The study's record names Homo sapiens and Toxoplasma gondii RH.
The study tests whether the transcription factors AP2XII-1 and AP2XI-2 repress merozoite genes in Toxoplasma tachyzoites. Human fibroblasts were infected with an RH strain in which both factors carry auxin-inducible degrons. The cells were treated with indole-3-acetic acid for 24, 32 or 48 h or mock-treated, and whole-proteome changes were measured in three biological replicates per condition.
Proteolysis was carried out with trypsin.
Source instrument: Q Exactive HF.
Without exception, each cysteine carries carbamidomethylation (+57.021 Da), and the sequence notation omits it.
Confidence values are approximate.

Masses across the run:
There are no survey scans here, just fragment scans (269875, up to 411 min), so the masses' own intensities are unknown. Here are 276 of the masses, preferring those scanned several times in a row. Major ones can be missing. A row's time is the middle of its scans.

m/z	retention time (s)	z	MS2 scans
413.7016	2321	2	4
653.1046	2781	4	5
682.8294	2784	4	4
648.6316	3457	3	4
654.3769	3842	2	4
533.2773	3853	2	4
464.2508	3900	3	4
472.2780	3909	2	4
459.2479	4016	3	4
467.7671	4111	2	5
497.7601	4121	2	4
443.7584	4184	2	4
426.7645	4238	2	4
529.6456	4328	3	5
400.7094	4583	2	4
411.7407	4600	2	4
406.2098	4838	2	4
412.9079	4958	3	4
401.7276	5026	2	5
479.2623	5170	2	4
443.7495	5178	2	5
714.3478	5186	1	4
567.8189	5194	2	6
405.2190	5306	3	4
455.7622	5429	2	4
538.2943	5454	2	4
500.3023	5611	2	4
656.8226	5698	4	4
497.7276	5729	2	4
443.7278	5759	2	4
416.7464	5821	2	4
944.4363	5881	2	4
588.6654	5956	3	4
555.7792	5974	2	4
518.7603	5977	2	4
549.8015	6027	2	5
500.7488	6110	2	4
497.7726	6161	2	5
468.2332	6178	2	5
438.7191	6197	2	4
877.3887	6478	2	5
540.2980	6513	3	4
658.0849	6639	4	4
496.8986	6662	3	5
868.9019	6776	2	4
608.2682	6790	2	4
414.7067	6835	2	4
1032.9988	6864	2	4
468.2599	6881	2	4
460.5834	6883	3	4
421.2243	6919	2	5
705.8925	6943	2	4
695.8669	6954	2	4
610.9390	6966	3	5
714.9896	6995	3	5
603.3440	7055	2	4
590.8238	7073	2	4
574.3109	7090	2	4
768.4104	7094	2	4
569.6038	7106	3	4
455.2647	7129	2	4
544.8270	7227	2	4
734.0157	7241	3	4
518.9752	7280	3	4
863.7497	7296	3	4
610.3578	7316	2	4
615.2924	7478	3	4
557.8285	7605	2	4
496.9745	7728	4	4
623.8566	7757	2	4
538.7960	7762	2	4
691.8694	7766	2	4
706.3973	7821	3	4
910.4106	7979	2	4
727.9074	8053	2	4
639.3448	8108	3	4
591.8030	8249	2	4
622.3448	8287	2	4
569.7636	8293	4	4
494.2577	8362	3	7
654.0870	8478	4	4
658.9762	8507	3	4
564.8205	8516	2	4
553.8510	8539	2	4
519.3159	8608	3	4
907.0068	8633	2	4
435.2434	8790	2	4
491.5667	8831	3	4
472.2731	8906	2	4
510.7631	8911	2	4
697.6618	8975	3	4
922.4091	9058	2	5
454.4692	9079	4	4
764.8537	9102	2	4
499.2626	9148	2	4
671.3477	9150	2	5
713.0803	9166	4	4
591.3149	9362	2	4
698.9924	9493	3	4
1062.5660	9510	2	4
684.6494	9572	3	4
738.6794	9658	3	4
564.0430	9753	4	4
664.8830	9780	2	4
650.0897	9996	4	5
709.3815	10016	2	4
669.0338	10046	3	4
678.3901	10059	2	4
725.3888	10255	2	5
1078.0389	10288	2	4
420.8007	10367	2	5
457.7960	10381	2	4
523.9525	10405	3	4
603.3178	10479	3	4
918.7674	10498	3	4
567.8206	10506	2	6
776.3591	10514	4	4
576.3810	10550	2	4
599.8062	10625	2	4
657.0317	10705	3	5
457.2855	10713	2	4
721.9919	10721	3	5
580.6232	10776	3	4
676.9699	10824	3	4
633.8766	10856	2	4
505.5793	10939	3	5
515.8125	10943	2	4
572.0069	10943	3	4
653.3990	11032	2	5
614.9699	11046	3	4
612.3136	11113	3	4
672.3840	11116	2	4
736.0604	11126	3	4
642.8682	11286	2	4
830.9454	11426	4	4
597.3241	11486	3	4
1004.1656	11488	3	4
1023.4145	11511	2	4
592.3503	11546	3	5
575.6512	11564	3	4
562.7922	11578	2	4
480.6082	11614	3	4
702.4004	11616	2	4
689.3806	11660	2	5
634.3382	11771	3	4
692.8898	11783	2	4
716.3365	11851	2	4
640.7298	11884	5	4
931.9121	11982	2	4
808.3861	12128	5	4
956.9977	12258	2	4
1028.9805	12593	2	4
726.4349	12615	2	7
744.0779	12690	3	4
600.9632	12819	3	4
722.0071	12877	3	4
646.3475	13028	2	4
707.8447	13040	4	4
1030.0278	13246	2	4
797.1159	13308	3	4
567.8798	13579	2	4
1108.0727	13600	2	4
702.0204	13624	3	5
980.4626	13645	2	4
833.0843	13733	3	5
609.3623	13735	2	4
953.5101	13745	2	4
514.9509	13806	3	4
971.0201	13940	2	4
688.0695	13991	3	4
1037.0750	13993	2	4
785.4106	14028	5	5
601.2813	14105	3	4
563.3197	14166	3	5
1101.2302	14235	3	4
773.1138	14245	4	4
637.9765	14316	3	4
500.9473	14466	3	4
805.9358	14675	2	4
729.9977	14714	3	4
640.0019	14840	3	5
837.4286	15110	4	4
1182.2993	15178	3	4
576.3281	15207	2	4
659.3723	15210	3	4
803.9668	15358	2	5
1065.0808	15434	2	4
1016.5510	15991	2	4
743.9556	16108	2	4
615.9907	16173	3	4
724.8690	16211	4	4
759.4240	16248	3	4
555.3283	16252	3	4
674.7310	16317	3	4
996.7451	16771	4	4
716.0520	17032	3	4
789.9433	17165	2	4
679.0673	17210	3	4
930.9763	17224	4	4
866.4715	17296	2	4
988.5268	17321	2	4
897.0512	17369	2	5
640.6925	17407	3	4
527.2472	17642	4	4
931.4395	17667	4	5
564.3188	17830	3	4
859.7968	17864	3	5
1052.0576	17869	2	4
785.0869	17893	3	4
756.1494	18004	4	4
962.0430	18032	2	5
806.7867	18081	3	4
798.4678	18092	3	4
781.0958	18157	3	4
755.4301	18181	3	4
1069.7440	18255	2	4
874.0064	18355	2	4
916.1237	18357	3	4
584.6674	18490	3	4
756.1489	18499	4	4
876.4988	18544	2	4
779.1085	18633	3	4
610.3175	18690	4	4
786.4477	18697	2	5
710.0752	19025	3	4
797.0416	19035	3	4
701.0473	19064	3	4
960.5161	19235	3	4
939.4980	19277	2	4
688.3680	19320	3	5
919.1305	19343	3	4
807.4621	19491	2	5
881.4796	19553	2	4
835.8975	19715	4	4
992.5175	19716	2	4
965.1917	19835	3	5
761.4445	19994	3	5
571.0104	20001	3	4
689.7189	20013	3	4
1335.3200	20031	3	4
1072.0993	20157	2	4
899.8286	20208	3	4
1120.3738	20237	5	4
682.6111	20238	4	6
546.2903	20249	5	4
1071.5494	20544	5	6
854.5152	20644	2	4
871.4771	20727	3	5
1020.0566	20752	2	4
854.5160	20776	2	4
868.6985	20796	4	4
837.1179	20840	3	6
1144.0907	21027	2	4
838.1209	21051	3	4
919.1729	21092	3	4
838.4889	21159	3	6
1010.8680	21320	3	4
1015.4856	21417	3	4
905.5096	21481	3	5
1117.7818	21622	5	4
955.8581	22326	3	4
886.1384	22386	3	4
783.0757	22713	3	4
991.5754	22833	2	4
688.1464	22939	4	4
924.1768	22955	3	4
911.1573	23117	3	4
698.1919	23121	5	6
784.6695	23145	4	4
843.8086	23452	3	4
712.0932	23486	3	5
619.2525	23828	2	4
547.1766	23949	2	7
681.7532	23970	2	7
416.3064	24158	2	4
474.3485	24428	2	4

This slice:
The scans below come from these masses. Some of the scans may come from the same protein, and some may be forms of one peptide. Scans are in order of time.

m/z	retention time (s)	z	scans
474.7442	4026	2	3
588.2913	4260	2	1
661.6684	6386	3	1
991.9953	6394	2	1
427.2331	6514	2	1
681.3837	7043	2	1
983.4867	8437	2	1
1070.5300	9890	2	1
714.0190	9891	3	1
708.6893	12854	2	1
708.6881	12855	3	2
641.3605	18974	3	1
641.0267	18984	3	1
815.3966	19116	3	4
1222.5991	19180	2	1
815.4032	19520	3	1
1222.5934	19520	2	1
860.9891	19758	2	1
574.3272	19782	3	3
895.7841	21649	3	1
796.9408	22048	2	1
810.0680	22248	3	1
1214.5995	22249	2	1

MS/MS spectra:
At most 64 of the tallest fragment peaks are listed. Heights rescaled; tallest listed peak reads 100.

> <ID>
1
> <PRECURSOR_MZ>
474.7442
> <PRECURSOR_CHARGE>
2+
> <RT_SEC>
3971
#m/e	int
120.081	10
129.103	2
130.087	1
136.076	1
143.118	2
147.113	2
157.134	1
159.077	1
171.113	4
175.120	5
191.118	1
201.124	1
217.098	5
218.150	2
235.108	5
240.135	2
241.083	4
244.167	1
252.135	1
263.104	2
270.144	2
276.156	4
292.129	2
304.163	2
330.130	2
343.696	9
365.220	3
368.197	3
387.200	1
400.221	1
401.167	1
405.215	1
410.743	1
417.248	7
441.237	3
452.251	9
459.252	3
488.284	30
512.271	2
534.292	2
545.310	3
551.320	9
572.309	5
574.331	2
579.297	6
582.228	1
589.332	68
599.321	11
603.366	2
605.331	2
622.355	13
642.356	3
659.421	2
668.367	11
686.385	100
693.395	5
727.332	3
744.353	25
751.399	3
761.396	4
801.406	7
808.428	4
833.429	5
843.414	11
Annotated peaks: y1 at 175.120 | y2 at 304.163 | y3 at 417.248 | y4 at 488.284 | y5 at 589.332 | y6 at 686.385 | y6^2 at 343.696 | y7 at 801.406 | b2 at 263.104 | y3-NH3 at 400.221 | y5-NH3 at 572.309 | a2 at 235.108 | internal-PTA-H2O at 252.135 | internal-PTA at 270.144 | internal-PTALE at 512.271 | F immonium at 120.081
First choice: FDPTALER
Probability: 99%
Also possible: none close

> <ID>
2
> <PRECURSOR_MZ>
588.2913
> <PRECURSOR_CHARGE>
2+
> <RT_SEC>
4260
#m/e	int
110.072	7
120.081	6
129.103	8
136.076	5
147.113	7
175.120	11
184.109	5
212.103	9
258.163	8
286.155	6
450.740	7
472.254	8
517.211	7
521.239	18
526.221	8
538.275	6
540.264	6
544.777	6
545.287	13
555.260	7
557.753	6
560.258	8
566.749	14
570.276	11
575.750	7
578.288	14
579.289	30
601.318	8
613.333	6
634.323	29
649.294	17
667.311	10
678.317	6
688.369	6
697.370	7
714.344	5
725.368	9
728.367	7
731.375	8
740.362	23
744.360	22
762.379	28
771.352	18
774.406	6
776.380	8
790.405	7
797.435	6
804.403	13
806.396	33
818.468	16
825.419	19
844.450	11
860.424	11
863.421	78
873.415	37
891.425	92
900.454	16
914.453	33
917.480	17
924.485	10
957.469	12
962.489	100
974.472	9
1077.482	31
Annotated peaks: nothing assigned
First choice: not identified

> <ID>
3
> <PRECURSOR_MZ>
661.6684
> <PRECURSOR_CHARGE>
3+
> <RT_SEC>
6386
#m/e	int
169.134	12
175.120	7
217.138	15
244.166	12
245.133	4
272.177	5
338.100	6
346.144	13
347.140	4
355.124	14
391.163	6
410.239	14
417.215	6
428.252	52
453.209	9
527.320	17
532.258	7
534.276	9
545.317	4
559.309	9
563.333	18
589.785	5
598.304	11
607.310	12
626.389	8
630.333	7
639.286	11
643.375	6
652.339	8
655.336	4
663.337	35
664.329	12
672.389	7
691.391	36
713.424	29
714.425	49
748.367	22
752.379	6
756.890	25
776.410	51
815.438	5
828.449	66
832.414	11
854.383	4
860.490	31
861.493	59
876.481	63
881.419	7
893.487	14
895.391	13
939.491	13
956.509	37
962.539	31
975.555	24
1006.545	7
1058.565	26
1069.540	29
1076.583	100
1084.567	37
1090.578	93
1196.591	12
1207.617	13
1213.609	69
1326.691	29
Annotated peaks: y1 at 175.120 | y4 at 563.333 | y5 at 691.391 | y6 at 828.449 | y7 at 956.509 | y8 at 1084.567 | y9 at 1213.609 | y9^2 at 607.310 | y10 at 1326.691 | y11^2 at 756.890 | y4-H2O at 545.317 | y8-NH3^2 at 534.276 | y9-NH3 at 1196.591 | y9-H2O^2 at 598.304 | y10-NH3^2 at 655.336 | b3-NH3 at 355.124 | b4-H2O at 453.209 | b5-H2O at 639.286 | b6-H2O at 752.379 | b7-H2O at 881.419
First choice: QNEVWLEQQHQQFLR
Probability: 99%
Also possible: none close
Probable co-eluting peptide: IMNTFSVVPSPK, 2+, precursor 660.36. Ions: y2 at 244.166 | b2 at 245.133 | y4 at 428.252 | y5 at 527.320 | y6 at 626.389 | y7 at 713.424 | y8 at 860.490

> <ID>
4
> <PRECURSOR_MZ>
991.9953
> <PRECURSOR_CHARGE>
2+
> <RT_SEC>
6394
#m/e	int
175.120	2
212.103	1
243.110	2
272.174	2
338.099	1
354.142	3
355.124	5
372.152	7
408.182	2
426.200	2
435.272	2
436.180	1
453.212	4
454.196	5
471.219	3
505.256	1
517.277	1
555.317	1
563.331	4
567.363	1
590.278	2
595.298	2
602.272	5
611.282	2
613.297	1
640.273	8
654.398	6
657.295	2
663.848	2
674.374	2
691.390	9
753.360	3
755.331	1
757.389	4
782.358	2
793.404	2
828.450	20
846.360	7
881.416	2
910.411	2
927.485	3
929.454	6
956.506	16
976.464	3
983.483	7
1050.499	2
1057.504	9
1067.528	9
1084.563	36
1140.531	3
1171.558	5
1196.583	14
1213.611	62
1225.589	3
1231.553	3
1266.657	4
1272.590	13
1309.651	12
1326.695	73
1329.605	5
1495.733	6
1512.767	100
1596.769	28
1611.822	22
Same neutral mass as scan 3, at another charge and at about the same time. The peaks in common include that scan's y1, y4, y5, y6, y7, y8, y9 and y10.
Annotated peaks: y1 at 175.120 | y3 at 435.272 | y4 at 563.331 | y5 at 691.390 | y6 at 828.450 | y7 at 956.506 | y8 at 1084.563 | y9 at 1213.611 | y10 at 1326.695 | y10^2 at 663.848 | y11 at 1512.767 | y12 at 1611.822 | b2 at 243.110 | b3 at 372.152 | b4 at 471.219 | b5 at 657.295 | y8-NH3 at 1067.528 | y9-NH3 at 1196.583 | y10-NH3 at 1309.651 | y11-NH3 at 1495.733 | b3-H2O at 354.142 | b3-NH3 at 355.124 | b4-H2O at 453.212 | b4-NH3 at 454.196 | b5-NH3 at 640.273 | b6-NH3 at 753.360 | b7-H2O at 881.416 | parent-NH3^2 at 983.483 | internal-QQFL at 517.277
First choice: QNEVWLEQQHQQFLR
Probability: 99%
Also possible: none close

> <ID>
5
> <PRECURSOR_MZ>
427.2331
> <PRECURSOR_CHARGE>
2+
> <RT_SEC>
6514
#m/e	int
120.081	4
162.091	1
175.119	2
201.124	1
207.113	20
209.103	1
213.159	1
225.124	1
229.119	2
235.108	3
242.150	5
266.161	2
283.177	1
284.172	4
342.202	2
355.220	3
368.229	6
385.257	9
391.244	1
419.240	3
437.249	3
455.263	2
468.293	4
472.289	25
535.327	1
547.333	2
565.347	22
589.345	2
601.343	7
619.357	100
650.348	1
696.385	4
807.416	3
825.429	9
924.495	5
Annotated peaks: y1 at 175.119 | y3 at 385.257 | y4 at 472.289 | y5 at 619.357 | b2 at 235.108 | y3-NH3 at 368.229 | y4-NH3 at 455.263 | y5-H2O at 601.343 | a2 at 207.113 | F immonium at 120.081
First choice: SFFSPLR
Probability: 95%
Also possible: none close
Probable co-eluting peptide: LQIVEMPLAHK, 3+, precursor 426.91. Ions: b2 at 242.150 | y2 at 284.172 | y4 at 468.293 | y5 at 565.347 | y6 at 696.385 | y7 at 825.429 | y8 at 924.495

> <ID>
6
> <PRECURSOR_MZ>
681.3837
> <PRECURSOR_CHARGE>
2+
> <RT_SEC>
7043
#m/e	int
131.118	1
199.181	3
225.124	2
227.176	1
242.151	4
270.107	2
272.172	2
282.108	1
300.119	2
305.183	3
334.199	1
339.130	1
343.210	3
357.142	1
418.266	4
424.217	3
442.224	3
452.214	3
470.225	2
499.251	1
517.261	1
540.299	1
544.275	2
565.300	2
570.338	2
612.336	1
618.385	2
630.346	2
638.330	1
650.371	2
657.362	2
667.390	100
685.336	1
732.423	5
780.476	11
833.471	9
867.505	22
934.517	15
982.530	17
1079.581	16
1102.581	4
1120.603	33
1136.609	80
Annotated peaks: y3 at 305.183 | y4 at 418.266 | y6 at 618.385 | y7 at 732.423 | y8 at 833.471 | y9 at 934.517 | y10 at 1120.603 | b2 at 242.151 | y10-H2O at 1102.581 | b2-NH3 at 225.124
First choice: LQWTTNSLIASK
Probability: 90%
Also possible: none close

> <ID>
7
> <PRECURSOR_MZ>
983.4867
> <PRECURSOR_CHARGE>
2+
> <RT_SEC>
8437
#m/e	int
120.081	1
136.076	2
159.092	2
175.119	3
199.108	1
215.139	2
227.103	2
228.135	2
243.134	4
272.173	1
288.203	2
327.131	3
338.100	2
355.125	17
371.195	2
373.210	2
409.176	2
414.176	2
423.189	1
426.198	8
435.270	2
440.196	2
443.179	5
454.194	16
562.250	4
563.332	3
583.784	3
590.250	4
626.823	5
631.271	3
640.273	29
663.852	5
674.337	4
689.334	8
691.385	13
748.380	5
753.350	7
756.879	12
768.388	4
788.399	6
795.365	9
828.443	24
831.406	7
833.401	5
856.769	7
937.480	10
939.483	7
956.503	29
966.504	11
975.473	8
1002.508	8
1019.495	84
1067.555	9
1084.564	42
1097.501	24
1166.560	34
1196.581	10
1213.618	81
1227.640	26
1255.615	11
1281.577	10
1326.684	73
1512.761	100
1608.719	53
Compared with scan 4, the neutral mass is about 17.02 Da lighter. Shared peaks include that scan's y5, y6, y7, y8, y9, y10, y10^2 and y11. Moved by the same mass: scan 4's b3 to 355.125, b4 to 454.194, b5 to 640.273.
Annotated peaks: y1 at 175.119 | y2 at 288.203 | y3 at 435.270 | y4 at 563.332 | y5 at 691.385 | y6 at 828.443 | y7 at 956.503 | y8 at 1084.564 | y9 at 1213.618 | y10 at 1326.684 | y10^2 at 663.852 | y11 at 1512.761 | y11^2 at 756.879 | b3 at 355.125 | b4 at 454.194 | b5 at 640.273 | b6 at 753.350 | y7-NH3 at 939.483 | y8-NH3 at 1067.555 | y9-NH3 at 1196.581 | y11-NH3^2 at 748.380 | b3-NH3 at 338.100 | a3 at 327.131 | a4 at 426.198 | internal-LE-CO at 215.139 | internal-LE at 243.134 | internal-LEQ at 371.195 | F immonium at 120.081 | W immonium at 159.092
First choice: (pyro)-QNEVWLEQQHQQFLR
Probability: 99%
Also possible: none close

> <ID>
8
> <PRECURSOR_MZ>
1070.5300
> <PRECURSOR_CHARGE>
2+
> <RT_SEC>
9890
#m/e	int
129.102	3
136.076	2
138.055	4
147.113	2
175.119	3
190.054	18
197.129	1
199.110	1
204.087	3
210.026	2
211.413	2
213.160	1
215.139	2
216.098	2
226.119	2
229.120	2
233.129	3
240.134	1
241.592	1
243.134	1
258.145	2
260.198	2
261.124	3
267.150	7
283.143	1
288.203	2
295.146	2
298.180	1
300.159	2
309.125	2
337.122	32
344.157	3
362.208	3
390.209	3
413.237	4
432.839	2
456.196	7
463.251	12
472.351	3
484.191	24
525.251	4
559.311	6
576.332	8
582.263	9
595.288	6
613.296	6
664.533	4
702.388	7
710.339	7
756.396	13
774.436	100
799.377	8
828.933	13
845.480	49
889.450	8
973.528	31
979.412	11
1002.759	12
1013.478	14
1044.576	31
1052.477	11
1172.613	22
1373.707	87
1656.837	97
Annotated peaks: y1 at 147.113 | y3 at 362.208 | y4 at 463.251 | y5 at 576.332 | y7 at 774.436 | y8 at 845.480 | y10 at 973.528 | y11 at 1044.576 | y13 at 1172.613 | y16 at 1373.707 | y19 at 1656.837 | y19^2 at 828.933 | b1 at 190.054 | b2 at 337.122 | b3 at 484.191 | y1-H2O at 129.102 | y2-NH3 at 258.145 | y5-NH3 at 559.311 | a2 at 309.125 | a3 at 456.196 | internal-TL-H2O at 197.129 | internal-PT at 199.110 | internal-TL at 215.139 | internal-SQ at 216.098 | internal-AAP at 240.134 | internal-FF-CO at 267.150 | internal-FF at 295.146
First choice: (ac)-M(ox)FFPSVGGSGAAGAAPTLTSQK
Probability: 99%
Also possible: none close

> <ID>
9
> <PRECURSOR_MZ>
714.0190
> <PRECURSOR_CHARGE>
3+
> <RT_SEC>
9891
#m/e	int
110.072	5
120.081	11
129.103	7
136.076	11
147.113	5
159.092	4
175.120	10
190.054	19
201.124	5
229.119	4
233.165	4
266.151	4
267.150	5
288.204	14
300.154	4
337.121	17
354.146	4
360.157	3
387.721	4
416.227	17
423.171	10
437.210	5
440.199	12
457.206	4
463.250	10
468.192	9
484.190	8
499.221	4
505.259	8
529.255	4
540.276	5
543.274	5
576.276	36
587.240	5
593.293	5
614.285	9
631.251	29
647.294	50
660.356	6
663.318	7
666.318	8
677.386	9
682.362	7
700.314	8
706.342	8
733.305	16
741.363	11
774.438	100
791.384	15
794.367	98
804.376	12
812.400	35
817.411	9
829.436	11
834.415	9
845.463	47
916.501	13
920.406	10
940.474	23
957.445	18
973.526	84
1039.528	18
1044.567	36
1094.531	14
The same neutral mass as scan 8, in a different charge state and at about the same time. The peaks in common include that scan's b2, b3, y1, y4, y7, y8, y10 and y11.
Annotated peaks: y1 at 147.113 | y4 at 463.250 | y6 at 677.386 | y7 at 774.438 | y7^2 at 387.721 | y8 at 845.463 | y9 at 916.501 | y10 at 973.526 | y11 at 1044.567 | b1 at 190.054 | b2 at 337.121 | b3 at 484.190 | y1-H2O at 129.103 | y6-NH3 at 660.356 | F immonium at 120.081
First choice: (ac)-M(ox)FFPSVGGSGAAGAAPTLTSQK
Probability: 99%
Also possible: none close

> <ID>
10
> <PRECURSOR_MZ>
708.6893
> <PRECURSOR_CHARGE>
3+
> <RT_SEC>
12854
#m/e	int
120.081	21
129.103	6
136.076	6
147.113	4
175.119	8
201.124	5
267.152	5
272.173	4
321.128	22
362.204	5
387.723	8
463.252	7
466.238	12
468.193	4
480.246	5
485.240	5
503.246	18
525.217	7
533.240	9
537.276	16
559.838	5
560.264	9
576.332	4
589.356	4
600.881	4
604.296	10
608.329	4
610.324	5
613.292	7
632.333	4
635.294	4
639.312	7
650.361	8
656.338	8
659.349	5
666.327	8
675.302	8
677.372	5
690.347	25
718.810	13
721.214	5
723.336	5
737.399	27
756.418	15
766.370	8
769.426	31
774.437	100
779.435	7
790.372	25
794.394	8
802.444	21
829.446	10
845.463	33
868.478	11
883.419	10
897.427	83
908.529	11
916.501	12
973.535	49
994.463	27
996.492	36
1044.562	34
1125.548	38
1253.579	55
Relative to scan 9, this peptide measures about 15.99 Da lighter. The peaks in common include that scan's y4, y6, y7, y7^2, y8, y9, y10 and y11. Shifted by that mass: that scan's b2 to 321.128, b3 to 468.193.
Annotated peaks: y1 at 147.113 | y3 at 362.204 | y4 at 463.252 | y5 at 576.332 | y6 at 677.372 | y7 at 774.437 | y7^2 at 387.723 | y8 at 845.463 | y9 at 916.501 | y10 at 973.535 | y11 at 1044.562 | b2 at 321.128 | b3 at 468.193 | y1-H2O at 129.103 | y7-H2O at 756.418 | b7-H2O at 790.372 | F immonium at 120.081
First choice: (ac)-MFFPSVGGSGAAGAAPTLTSQK
Probability: 99%
Also possible: none close
Probable co-eluting peptide: NKLDANIVQEVCSLAYQR, 3+, precursor 707.70. Ions: y1 at 175.119 | y3 at 466.238 | y4 at 537.276 | y5 at 650.361 | b6 at 656.338 | y6 at 737.399 | b7 at 769.426 | y7 at 897.427 | y8 at 996.492

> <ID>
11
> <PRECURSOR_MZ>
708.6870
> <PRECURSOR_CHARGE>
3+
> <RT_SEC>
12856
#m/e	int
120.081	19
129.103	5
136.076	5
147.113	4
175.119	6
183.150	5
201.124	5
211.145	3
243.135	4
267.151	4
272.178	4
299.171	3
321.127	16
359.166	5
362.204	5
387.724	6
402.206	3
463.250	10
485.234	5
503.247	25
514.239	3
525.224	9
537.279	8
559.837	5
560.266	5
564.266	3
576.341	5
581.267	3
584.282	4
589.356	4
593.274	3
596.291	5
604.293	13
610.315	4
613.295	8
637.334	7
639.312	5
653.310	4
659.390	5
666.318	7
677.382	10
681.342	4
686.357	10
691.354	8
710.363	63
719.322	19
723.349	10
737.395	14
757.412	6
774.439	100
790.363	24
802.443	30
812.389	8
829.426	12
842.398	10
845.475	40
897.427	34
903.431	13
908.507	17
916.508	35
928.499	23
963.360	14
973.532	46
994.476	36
Same precursor as scan 10 and at about the same time. Shared peaks include scan 10's y4, y5, y6, y7, y7^2, y8, y9 and y10.
Annotated peaks: y1 at 147.113 | y3 at 362.204 | y4 at 463.250 | y5 at 576.341 | y6 at 677.382 | y7 at 774.439 | y7^2 at 387.724 | y8 at 845.475 | y9 at 916.508 | y10 at 973.532 | b2 at 321.127 | y1-H2O at 129.103 | y7-NH3 at 757.412 | b7-H2O at 790.363 | internal-PSVGGS at 485.234 | F immonium at 120.081
First choice: (ac)-MFFPSVGGSGAAGAAPTLTSQK
Probability: 90%
Also possible: none close

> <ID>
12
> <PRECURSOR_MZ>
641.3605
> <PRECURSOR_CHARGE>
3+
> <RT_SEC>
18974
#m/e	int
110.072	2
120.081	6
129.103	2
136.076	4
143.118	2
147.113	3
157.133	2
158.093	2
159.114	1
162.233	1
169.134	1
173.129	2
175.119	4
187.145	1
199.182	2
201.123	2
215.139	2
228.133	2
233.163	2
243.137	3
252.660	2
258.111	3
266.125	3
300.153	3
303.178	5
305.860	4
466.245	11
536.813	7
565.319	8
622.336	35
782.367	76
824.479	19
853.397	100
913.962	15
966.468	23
Annotated peaks: y1 at 175.119 | y3 at 303.178 | y4 at 466.245 | y5 at 565.319 | y6 at 622.336 | y7 at 782.367 | y8 at 853.397 | y9 at 966.468 | y1-NH3 at 158.093 | b9-H2O at 824.479 | a2 at 157.133 | internal-SL-CO at 173.129 | internal-TL-CO at 187.145 | internal-SL at 201.123 | internal-TL at 215.139 | Y immonium at 136.076
First choice: LATLVGSLSLLACGVYGAR selected as M+1
Probability: 90%
Also possible: none close

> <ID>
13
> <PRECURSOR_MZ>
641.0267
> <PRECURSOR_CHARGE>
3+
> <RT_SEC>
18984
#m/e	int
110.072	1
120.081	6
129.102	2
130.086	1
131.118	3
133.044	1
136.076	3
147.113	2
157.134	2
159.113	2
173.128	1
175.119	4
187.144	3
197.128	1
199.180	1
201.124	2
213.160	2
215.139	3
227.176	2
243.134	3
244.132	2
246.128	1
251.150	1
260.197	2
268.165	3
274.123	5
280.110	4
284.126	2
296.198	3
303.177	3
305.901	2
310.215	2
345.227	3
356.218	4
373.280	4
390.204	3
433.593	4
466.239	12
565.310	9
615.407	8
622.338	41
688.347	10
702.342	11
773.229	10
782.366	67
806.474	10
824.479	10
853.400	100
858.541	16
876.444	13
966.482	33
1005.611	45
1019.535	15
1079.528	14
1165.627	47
Annotated peaks: y1 at 175.119 | y3 at 303.177 | y4 at 466.239 | y5 at 565.310 | y6 at 622.338 | y7 at 782.366 | y8 at 853.400 | y9 at 966.482 | b3-H2O at 268.165 | b9-H2O at 824.479 | a2 at 157.134 | internal-SL-CO at 173.128 | internal-TL-CO at 187.144 | internal-TL-H2O at 197.128 | internal-LL-CO at 199.180 | internal-SL at 201.124 | internal-LV at 213.160 | internal-TL at 215.139 | internal-LL at 227.176 | C(cam) immonium at 133.044 | Y immonium at 136.076
First choice: LATLVGSLSLLACGVYGAR
Probability: 90%
Also possible: none close

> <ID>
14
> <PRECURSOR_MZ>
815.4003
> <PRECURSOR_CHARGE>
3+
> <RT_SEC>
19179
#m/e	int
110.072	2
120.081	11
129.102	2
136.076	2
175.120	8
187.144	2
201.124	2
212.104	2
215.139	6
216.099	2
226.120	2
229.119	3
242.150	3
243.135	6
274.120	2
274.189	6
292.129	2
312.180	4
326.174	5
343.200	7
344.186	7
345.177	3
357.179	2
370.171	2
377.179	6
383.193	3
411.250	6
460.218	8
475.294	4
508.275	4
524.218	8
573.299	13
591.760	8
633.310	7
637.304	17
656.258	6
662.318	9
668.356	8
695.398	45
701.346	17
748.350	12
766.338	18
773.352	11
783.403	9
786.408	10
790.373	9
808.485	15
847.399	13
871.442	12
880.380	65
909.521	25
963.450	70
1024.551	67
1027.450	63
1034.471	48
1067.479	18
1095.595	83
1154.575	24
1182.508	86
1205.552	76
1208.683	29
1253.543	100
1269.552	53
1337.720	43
Annotated peaks: y1 at 175.120 | y3 at 377.179 | y4 at 524.218 | y5 at 637.304 | y6 at 766.338 | y7 at 880.380 | y8 at 1027.450 | y11 at 1269.552 | b2 at 243.135 | b3 at 344.186 | y4-CH4SO at 460.218 | y5-CH4SO at 573.299 | y8-CH4SO at 963.450 | y11-CH4SO at 1205.552 | b3-H2O at 326.174 | b6-H2O at 668.356 | a2 at 215.139 | internal-FSG-H2O at 274.120 | internal-FSG at 292.129 | internal-TLQ at 343.200 | internal-NEL at 357.179 | F immonium at 120.081
First choice: LETLQTVFSGVGNAFNELM(ox)SDR
Probability: 90%
Also possible: none close

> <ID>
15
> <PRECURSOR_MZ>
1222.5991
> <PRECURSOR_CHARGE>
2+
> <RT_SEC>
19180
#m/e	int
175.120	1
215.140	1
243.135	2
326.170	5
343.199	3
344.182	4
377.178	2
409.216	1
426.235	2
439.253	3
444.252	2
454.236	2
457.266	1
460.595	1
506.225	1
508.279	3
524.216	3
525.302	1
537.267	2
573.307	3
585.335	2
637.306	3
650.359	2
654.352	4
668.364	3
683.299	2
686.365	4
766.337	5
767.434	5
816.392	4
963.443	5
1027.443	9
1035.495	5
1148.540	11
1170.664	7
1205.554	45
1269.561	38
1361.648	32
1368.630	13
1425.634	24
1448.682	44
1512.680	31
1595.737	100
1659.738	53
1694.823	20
The same neutral mass as scan 14, in a different charge state and at about the same time. Recurring here: scan 14's b3, y1, y3, y4, y5, y6, y8 and y11.
Annotated peaks: y1 at 175.120 | y3 at 377.178 | y4 at 524.216 | y5 at 637.306 | y6 at 766.337 | y8 at 1027.443 | y11 at 1269.561 | y12 at 1368.630 | y13 at 1425.634 | y14 at 1512.680 | y15 at 1659.738 | b2 at 243.135 | b3 at 344.182 | b4 at 457.266 | b5 at 585.335 | b6 at 686.365 | y7-CH4SO at 816.392 | y10-CH4SO at 1148.540 | y11-CH4SO at 1205.554 | y13-CH4SO at 1361.648 | y14-CH4SO at 1448.682 | y16-CH4SO at 1694.823 | b3-H2O at 326.170 | b4-H2O at 439.253 | b6-H2O at 668.364 | b7-H2O at 767.434 | a2 at 215.140 | internal-TLQ at 343.199
First choice: LETLQTVFSGVGNAFNELM(ox)SDR
Probability: 99%
Also possible: none close

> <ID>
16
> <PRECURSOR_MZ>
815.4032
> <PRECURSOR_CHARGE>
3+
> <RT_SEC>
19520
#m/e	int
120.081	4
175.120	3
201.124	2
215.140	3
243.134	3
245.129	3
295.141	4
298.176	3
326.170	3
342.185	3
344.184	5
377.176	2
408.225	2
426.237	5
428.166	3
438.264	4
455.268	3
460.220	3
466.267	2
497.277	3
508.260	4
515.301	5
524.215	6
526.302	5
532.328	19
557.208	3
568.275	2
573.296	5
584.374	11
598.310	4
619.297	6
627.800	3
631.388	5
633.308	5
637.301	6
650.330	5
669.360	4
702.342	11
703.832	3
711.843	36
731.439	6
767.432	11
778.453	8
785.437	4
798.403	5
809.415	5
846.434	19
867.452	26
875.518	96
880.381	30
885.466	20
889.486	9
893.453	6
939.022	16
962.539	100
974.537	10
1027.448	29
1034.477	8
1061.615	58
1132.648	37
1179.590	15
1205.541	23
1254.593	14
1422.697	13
Same neutral mass as scan 15, in a different charge state, but 6 min later. Recurring here: scan 15's b2, b3, y1, y3, y4, y5 and y8.
Annotated peaks: y1 at 175.120 | y3 at 377.176 | y4 at 524.215 | y5 at 637.301 | y7 at 880.381 | y8 at 1027.448 | b2 at 243.134 | b3 at 344.184 | b7 at 785.437 | y5-CH4SO at 573.296 | y5-H2O at 619.297 | y6-CH4SO at 702.342 | b3-H2O at 326.170 | b7-H2O at 767.432 | a2 at 215.140 | F immonium at 120.081
First choice: LETLQTVFSGVGNAFNELM(ox)SDR
Probability: 90%
Also possible: none close
Probable co-eluting peptide: VSGASPVSSLPGASLAVSPFVPLFR, 3+, precursor 814.79. Ions: y4 at 532.328 | y5 at 631.388 | y7 at 875.518 | b10 at 885.466 | y8 at 962.539 | y9 at 1061.615 | y10 at 1132.648

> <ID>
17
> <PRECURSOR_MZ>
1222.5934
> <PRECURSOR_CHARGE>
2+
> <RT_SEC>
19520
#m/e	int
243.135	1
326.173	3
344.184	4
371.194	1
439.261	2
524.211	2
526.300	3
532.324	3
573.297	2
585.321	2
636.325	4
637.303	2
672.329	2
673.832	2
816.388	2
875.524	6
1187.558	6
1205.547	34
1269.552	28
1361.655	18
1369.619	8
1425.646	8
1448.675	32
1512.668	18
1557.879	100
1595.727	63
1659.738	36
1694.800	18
The same neutral mass as scan 14, at another charge, but 6 min later. Recurring here: scan 14's b2, b3, y4, y5 and y11.
Annotated peaks: y4 at 524.211 | y5 at 637.303 | y11 at 1269.552 | y13 at 1425.646 | y14 at 1512.668 | y15 at 1659.738 | b2 at 243.135 | b3 at 344.184 | b5 at 585.321 | y5-CH4SO at 573.297 | y7-CH4SO at 816.388 | y11-CH4SO at 1205.547 | y14-CH4SO at 1448.675 | b3-H2O at 326.173 | b4-H2O at 439.261
First choice: LETLQTVFSGVGNAFNELM(ox)SDR
Probability: 90%
Also possible: none close

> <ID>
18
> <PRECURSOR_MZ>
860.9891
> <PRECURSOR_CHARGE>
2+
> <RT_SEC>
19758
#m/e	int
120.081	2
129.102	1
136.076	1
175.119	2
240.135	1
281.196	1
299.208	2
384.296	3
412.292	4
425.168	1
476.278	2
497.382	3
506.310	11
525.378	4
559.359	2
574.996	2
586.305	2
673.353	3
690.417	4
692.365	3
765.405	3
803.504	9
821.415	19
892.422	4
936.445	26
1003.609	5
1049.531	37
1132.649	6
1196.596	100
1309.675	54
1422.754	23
Annotated peaks: y1 at 175.119 | y4 at 506.310 | y6 at 692.365 | y7 at 821.415 | y8 at 936.445 | y9 at 1049.531 | y10 at 1196.596 | y11 at 1309.675 | y12 at 1422.754 | b3 at 299.208 | b4 at 412.292 | b5 at 525.378 | b3-H2O at 281.196 | a4 at 384.296 | a5 at 497.382 | F immonium at 120.081
First choice: KGLLLFIDEADAFLR
Probability: 99%
Also possible: none close

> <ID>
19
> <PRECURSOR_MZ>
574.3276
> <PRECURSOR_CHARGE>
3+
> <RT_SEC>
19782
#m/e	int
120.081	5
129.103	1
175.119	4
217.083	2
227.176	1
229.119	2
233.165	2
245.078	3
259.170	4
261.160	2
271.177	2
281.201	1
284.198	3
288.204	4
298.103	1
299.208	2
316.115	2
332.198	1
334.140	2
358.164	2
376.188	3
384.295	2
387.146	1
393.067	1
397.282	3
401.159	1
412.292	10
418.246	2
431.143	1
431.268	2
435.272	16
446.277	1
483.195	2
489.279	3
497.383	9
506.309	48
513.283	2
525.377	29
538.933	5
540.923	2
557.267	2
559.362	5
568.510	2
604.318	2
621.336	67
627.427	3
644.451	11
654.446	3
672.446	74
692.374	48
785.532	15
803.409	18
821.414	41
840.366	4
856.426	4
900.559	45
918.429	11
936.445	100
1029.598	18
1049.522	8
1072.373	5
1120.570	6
Same neutral mass as scan 18, at another charge and at about the same time. Recurring here: that scan's b4, b5, y1, y4, y6, y7, y8 and y9.
Annotated peaks: y1 at 175.119 | y2 at 288.204 | y3 at 435.272 | y4 at 506.309 | y5 at 621.336 | y6 at 692.374 | y7 at 821.414 | y8 at 936.445 | y9 at 1049.522 | b3 at 299.208 | b4 at 412.292 | b5 at 525.377 | b6 at 672.446 | b7 at 785.532 | b8 at 900.559 | b9 at 1029.598 | y2-NH3 at 271.177 | y3-NH3 at 418.246 | y4-NH3 at 489.279 | y7-H2O at 803.409 | y8-H2O at 918.429 | b3-H2O at 281.201 | a4 at 384.295 | a5 at 497.383 | a6 at 644.451 | internal-DE-CO at 217.083 | internal-LL at 227.176 | internal-ID at 229.119 | internal-LF-CO at 233.165 | internal-DE at 245.078 | internal-LF at 261.160 | internal-GLL at 284.198 | internal-DEA-H2O at 298.103 | internal-DEA at 316.115 | internal-AFL at 332.198 | internal-DAF at 334.140 | internal-IDE at 358.164 | internal-FID at 376.188 | internal-GLLL at 397.282 | internal-DEAD at 431.143 | F immonium at 120.081
First choice: KGLLLFIDEADAFLR
Probability: 99%
Also possible: none close

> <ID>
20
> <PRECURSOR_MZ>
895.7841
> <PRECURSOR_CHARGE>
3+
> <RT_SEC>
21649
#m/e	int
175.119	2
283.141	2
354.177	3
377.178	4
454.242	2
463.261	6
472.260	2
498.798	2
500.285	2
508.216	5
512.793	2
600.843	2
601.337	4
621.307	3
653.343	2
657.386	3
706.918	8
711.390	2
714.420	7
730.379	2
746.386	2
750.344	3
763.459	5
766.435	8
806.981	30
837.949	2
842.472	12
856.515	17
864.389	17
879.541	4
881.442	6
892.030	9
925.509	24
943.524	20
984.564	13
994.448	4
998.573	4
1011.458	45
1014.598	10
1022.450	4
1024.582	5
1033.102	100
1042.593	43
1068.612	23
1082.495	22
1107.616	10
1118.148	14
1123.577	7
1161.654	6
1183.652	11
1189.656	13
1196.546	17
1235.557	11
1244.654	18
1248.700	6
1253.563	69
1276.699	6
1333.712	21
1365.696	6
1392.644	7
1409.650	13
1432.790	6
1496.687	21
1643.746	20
Annotated peaks: y1 at 175.119 | y3 at 377.178 | y4 at 508.216 | y5 at 621.307 | y6 at 750.344 | y7 at 864.389 | y8 at 1011.458 | y9 at 1082.495 | y10 at 1196.546 | y11 at 1253.563 | y13 at 1409.650 | y14 at 1496.687 | y15 at 1643.746 | b4 at 500.285 | b5 at 601.337 | b6 at 714.420 | b7 at 842.472 | b8 at 943.524 | b8^2 at 472.260 | b9 at 1042.593 | b10 at 1189.656 | b11 at 1276.699 | b12 at 1333.712 | b13 at 1432.790 | b16^2 at 837.949 | y8-NH3 at 994.448 | y11-H2O at 1235.557 | y13-NH3 at 1392.644 | b8-H2O at 925.509 | b8-H2O^2 at 463.261 | b9-H2O at 1024.582 | b9-H2O^2 at 512.793 | a9 at 1014.598 | a11 at 1248.700
First choice: TRLETLQTVFSGVGNAFNELMSDR
Probability: 99%
Also possible: none close

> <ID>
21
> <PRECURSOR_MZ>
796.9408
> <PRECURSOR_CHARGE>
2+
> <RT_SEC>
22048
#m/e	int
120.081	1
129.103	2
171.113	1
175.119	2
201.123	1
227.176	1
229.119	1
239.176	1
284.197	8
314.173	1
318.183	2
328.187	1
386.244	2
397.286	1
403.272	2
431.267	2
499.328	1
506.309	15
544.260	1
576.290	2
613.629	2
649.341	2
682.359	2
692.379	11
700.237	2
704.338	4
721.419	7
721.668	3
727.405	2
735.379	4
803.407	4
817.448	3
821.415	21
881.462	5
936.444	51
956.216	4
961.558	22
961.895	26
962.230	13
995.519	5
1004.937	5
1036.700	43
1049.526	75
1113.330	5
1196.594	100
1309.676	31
Compared with scan 19, this peptide measures about 128.09 Da lighter. The peaks in common include scan 19's y1, y4, y6, y7, y8 and y9. Shifted by that mass: that scan's b3 to 171.113 (b2 here), b4 to 284.197 (b3 here), b5 to 397.286 (b4 here).
Annotated peaks: y1 at 175.119 | y4 at 506.309 | y6 at 692.379 | y7 at 821.415 | y8 at 936.444 | y9 at 1049.526 | y10 at 1196.594 | y11 at 1309.676 | b2 at 171.113 | b3 at 284.197 | b4 at 397.286 | y7-H2O at 803.407 | internal-ID-CO at 201.123 | internal-LL at 227.176 | internal-ID at 229.119 | F immonium at 120.081
First choice: GLLLFIDEADAFLR
Probability: 99%
Also possible: none close

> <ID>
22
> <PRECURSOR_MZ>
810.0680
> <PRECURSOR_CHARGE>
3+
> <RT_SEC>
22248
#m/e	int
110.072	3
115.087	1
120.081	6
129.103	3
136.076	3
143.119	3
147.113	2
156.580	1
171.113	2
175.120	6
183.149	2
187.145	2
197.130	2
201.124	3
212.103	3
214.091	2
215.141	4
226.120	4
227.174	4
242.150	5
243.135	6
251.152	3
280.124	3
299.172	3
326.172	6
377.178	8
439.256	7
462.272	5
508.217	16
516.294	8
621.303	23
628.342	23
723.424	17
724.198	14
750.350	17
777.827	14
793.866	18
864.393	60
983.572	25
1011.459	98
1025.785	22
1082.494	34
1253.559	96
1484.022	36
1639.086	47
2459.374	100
Against scan 17, this peptide measures about 15.99 Da lighter. The peaks in common include that scan's b2. Moved by the same mass: scan 17's y4 to 508.217, y5 to 621.303, y11 to 1253.559.
Annotated peaks: y1 at 175.120 | y3 at 377.178 | y4 at 508.217 | y5 at 621.303 | y6 at 750.350 | y7 at 864.393 | y8 at 1011.459 | y9 at 1082.494 | y11 at 1253.559 | b2 at 243.135 | b3-H2O at 326.172 | b4-H2O at 439.256 | a2 at 215.141 | internal-TV at 201.124 | internal-LQ at 242.150 | F immonium at 120.081
First choice: LETLQTVFSGVGNAFNELMSDR
Probability: 90%
Also possible: none close

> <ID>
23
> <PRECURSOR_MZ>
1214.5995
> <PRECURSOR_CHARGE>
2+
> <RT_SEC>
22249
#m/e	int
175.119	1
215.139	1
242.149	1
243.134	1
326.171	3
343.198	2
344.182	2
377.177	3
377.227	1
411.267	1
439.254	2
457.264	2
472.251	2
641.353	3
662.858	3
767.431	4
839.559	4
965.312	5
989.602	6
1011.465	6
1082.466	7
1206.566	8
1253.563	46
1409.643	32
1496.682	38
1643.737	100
Same neutral mass as scan 22, at another charge and at about the same time. Shared peaks include scan 22's b2, y1, y3, y8 and y11.
Annotated peaks: y1 at 175.119 | y3 at 377.177 | y8 at 1011.465 | y11 at 1253.563 | y13 at 1409.643 | y14 at 1496.682 | y15 at 1643.737 | b2 at 243.134 | b3 at 344.182 | b4 at 457.264 | b3-H2O at 326.171 | b4-H2O at 439.254 | b7-H2O at 767.431 | a2 at 215.139 | internal-LQ at 242.149 | internal-TLQ at 343.198
First choice: LETLQTVFSGVGNAFNELMSDR
Probability: 90%
Also possible: none close

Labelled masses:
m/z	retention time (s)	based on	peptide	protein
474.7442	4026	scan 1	FDPTALER	ATPase, AAA family domain-containing protein (B6KM09)
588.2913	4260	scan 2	unassigned	-
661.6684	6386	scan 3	QNEVWLEQQHQQFLR	ATPase, AAA family domain-containing protein (B6KM09)
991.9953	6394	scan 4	QNEVWLEQQHQQFLR	ATPase, AAA family domain-containing protein (B6KM09)
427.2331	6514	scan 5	SFFSPLR	ATPase, AAA family domain-containing protein (B6KM09)
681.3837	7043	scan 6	LQWTTNSLIASK	ATPase, AAA family domain-containing protein (B6KM09)
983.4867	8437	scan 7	(pyro)-QNEVWLEQQHQQFLR	ATPase, AAA family domain-containing protein (B6KM09)
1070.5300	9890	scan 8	(ac)-M(ox)FFPSVGGSGAAGAAPTLTSQK	ATPase, AAA family domain-containing protein (B6KM09)
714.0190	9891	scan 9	(ac)-M(ox)FFPSVGGSGAAGAAPTLTSQK	ATPase, AAA family domain-containing protein (B6KM09)
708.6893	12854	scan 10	(ac)-MFFPSVGGSGAAGAAPTLTSQK	ATPase, AAA family domain-containing protein (B6KM09)
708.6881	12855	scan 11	(ac)-MFFPSVGGSGAAGAAPTLTSQK	ATPase, AAA family domain-containing protein (B6KM09)
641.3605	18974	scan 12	LATLVGSLSLLACGVYGAR selected as M+1	ATPase, AAA family domain-containing protein (B6KM09)
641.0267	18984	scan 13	LATLVGSLSLLACGVYGAR	ATPase, AAA family domain-containing protein (B6KM09)
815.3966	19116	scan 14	LETLQTVFSGVGNAFNELM(ox)SDR	ATPase, AAA family domain-containing protein (B6KM09)
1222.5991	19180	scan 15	LETLQTVFSGVGNAFNELM(ox)SDR	ATPase, AAA family domain-containing protein (B6KM09)
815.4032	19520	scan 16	LETLQTVFSGVGNAFNELM(ox)SDR	ATPase, AAA family domain-containing protein (B6KM09)
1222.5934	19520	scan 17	LETLQTVFSGVGNAFNELM(ox)SDR	ATPase, AAA family domain-containing protein (B6KM09)
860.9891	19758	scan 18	KGLLLFIDEADAFLR	ATPase, AAA family domain-containing protein (B6KM09)
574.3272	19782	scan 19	KGLLLFIDEADAFLR	ATPase, AAA family domain-containing protein (B6KM09)
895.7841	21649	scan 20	TRLETLQTVFSGVGNAFNELMSDR	ATPase, AAA family domain-containing protein (B6KM09)
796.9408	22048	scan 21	GLLLFIDEADAFLR	ATPase, AAA family domain-containing protein (B6KM09)
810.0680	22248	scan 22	LETLQTVFSGVGNAFNELMSDR	ATPase, AAA family domain-containing protein (B6KM09)
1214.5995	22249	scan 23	LETLQTVFSGVGNAFNELMSDR	ATPase, AAA family domain-containing protein (B6KM09)

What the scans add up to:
- Scans 1, 3, 4, 5, 6, 7, 8, 9, 10, 11, 12, 13, 14, 15, 16, 17, 18, 19, 20, 21, 22 and 23: 10 peptides of ATPase, AAA family domain-containing protein (BN1205_062690, B6KM09, Toxoplasma gondii). These scans cover residues 1-22, 36-43, 137-151, 218-241, 244-262, 293-299, 323-334 and 399-413 of its 588 residues.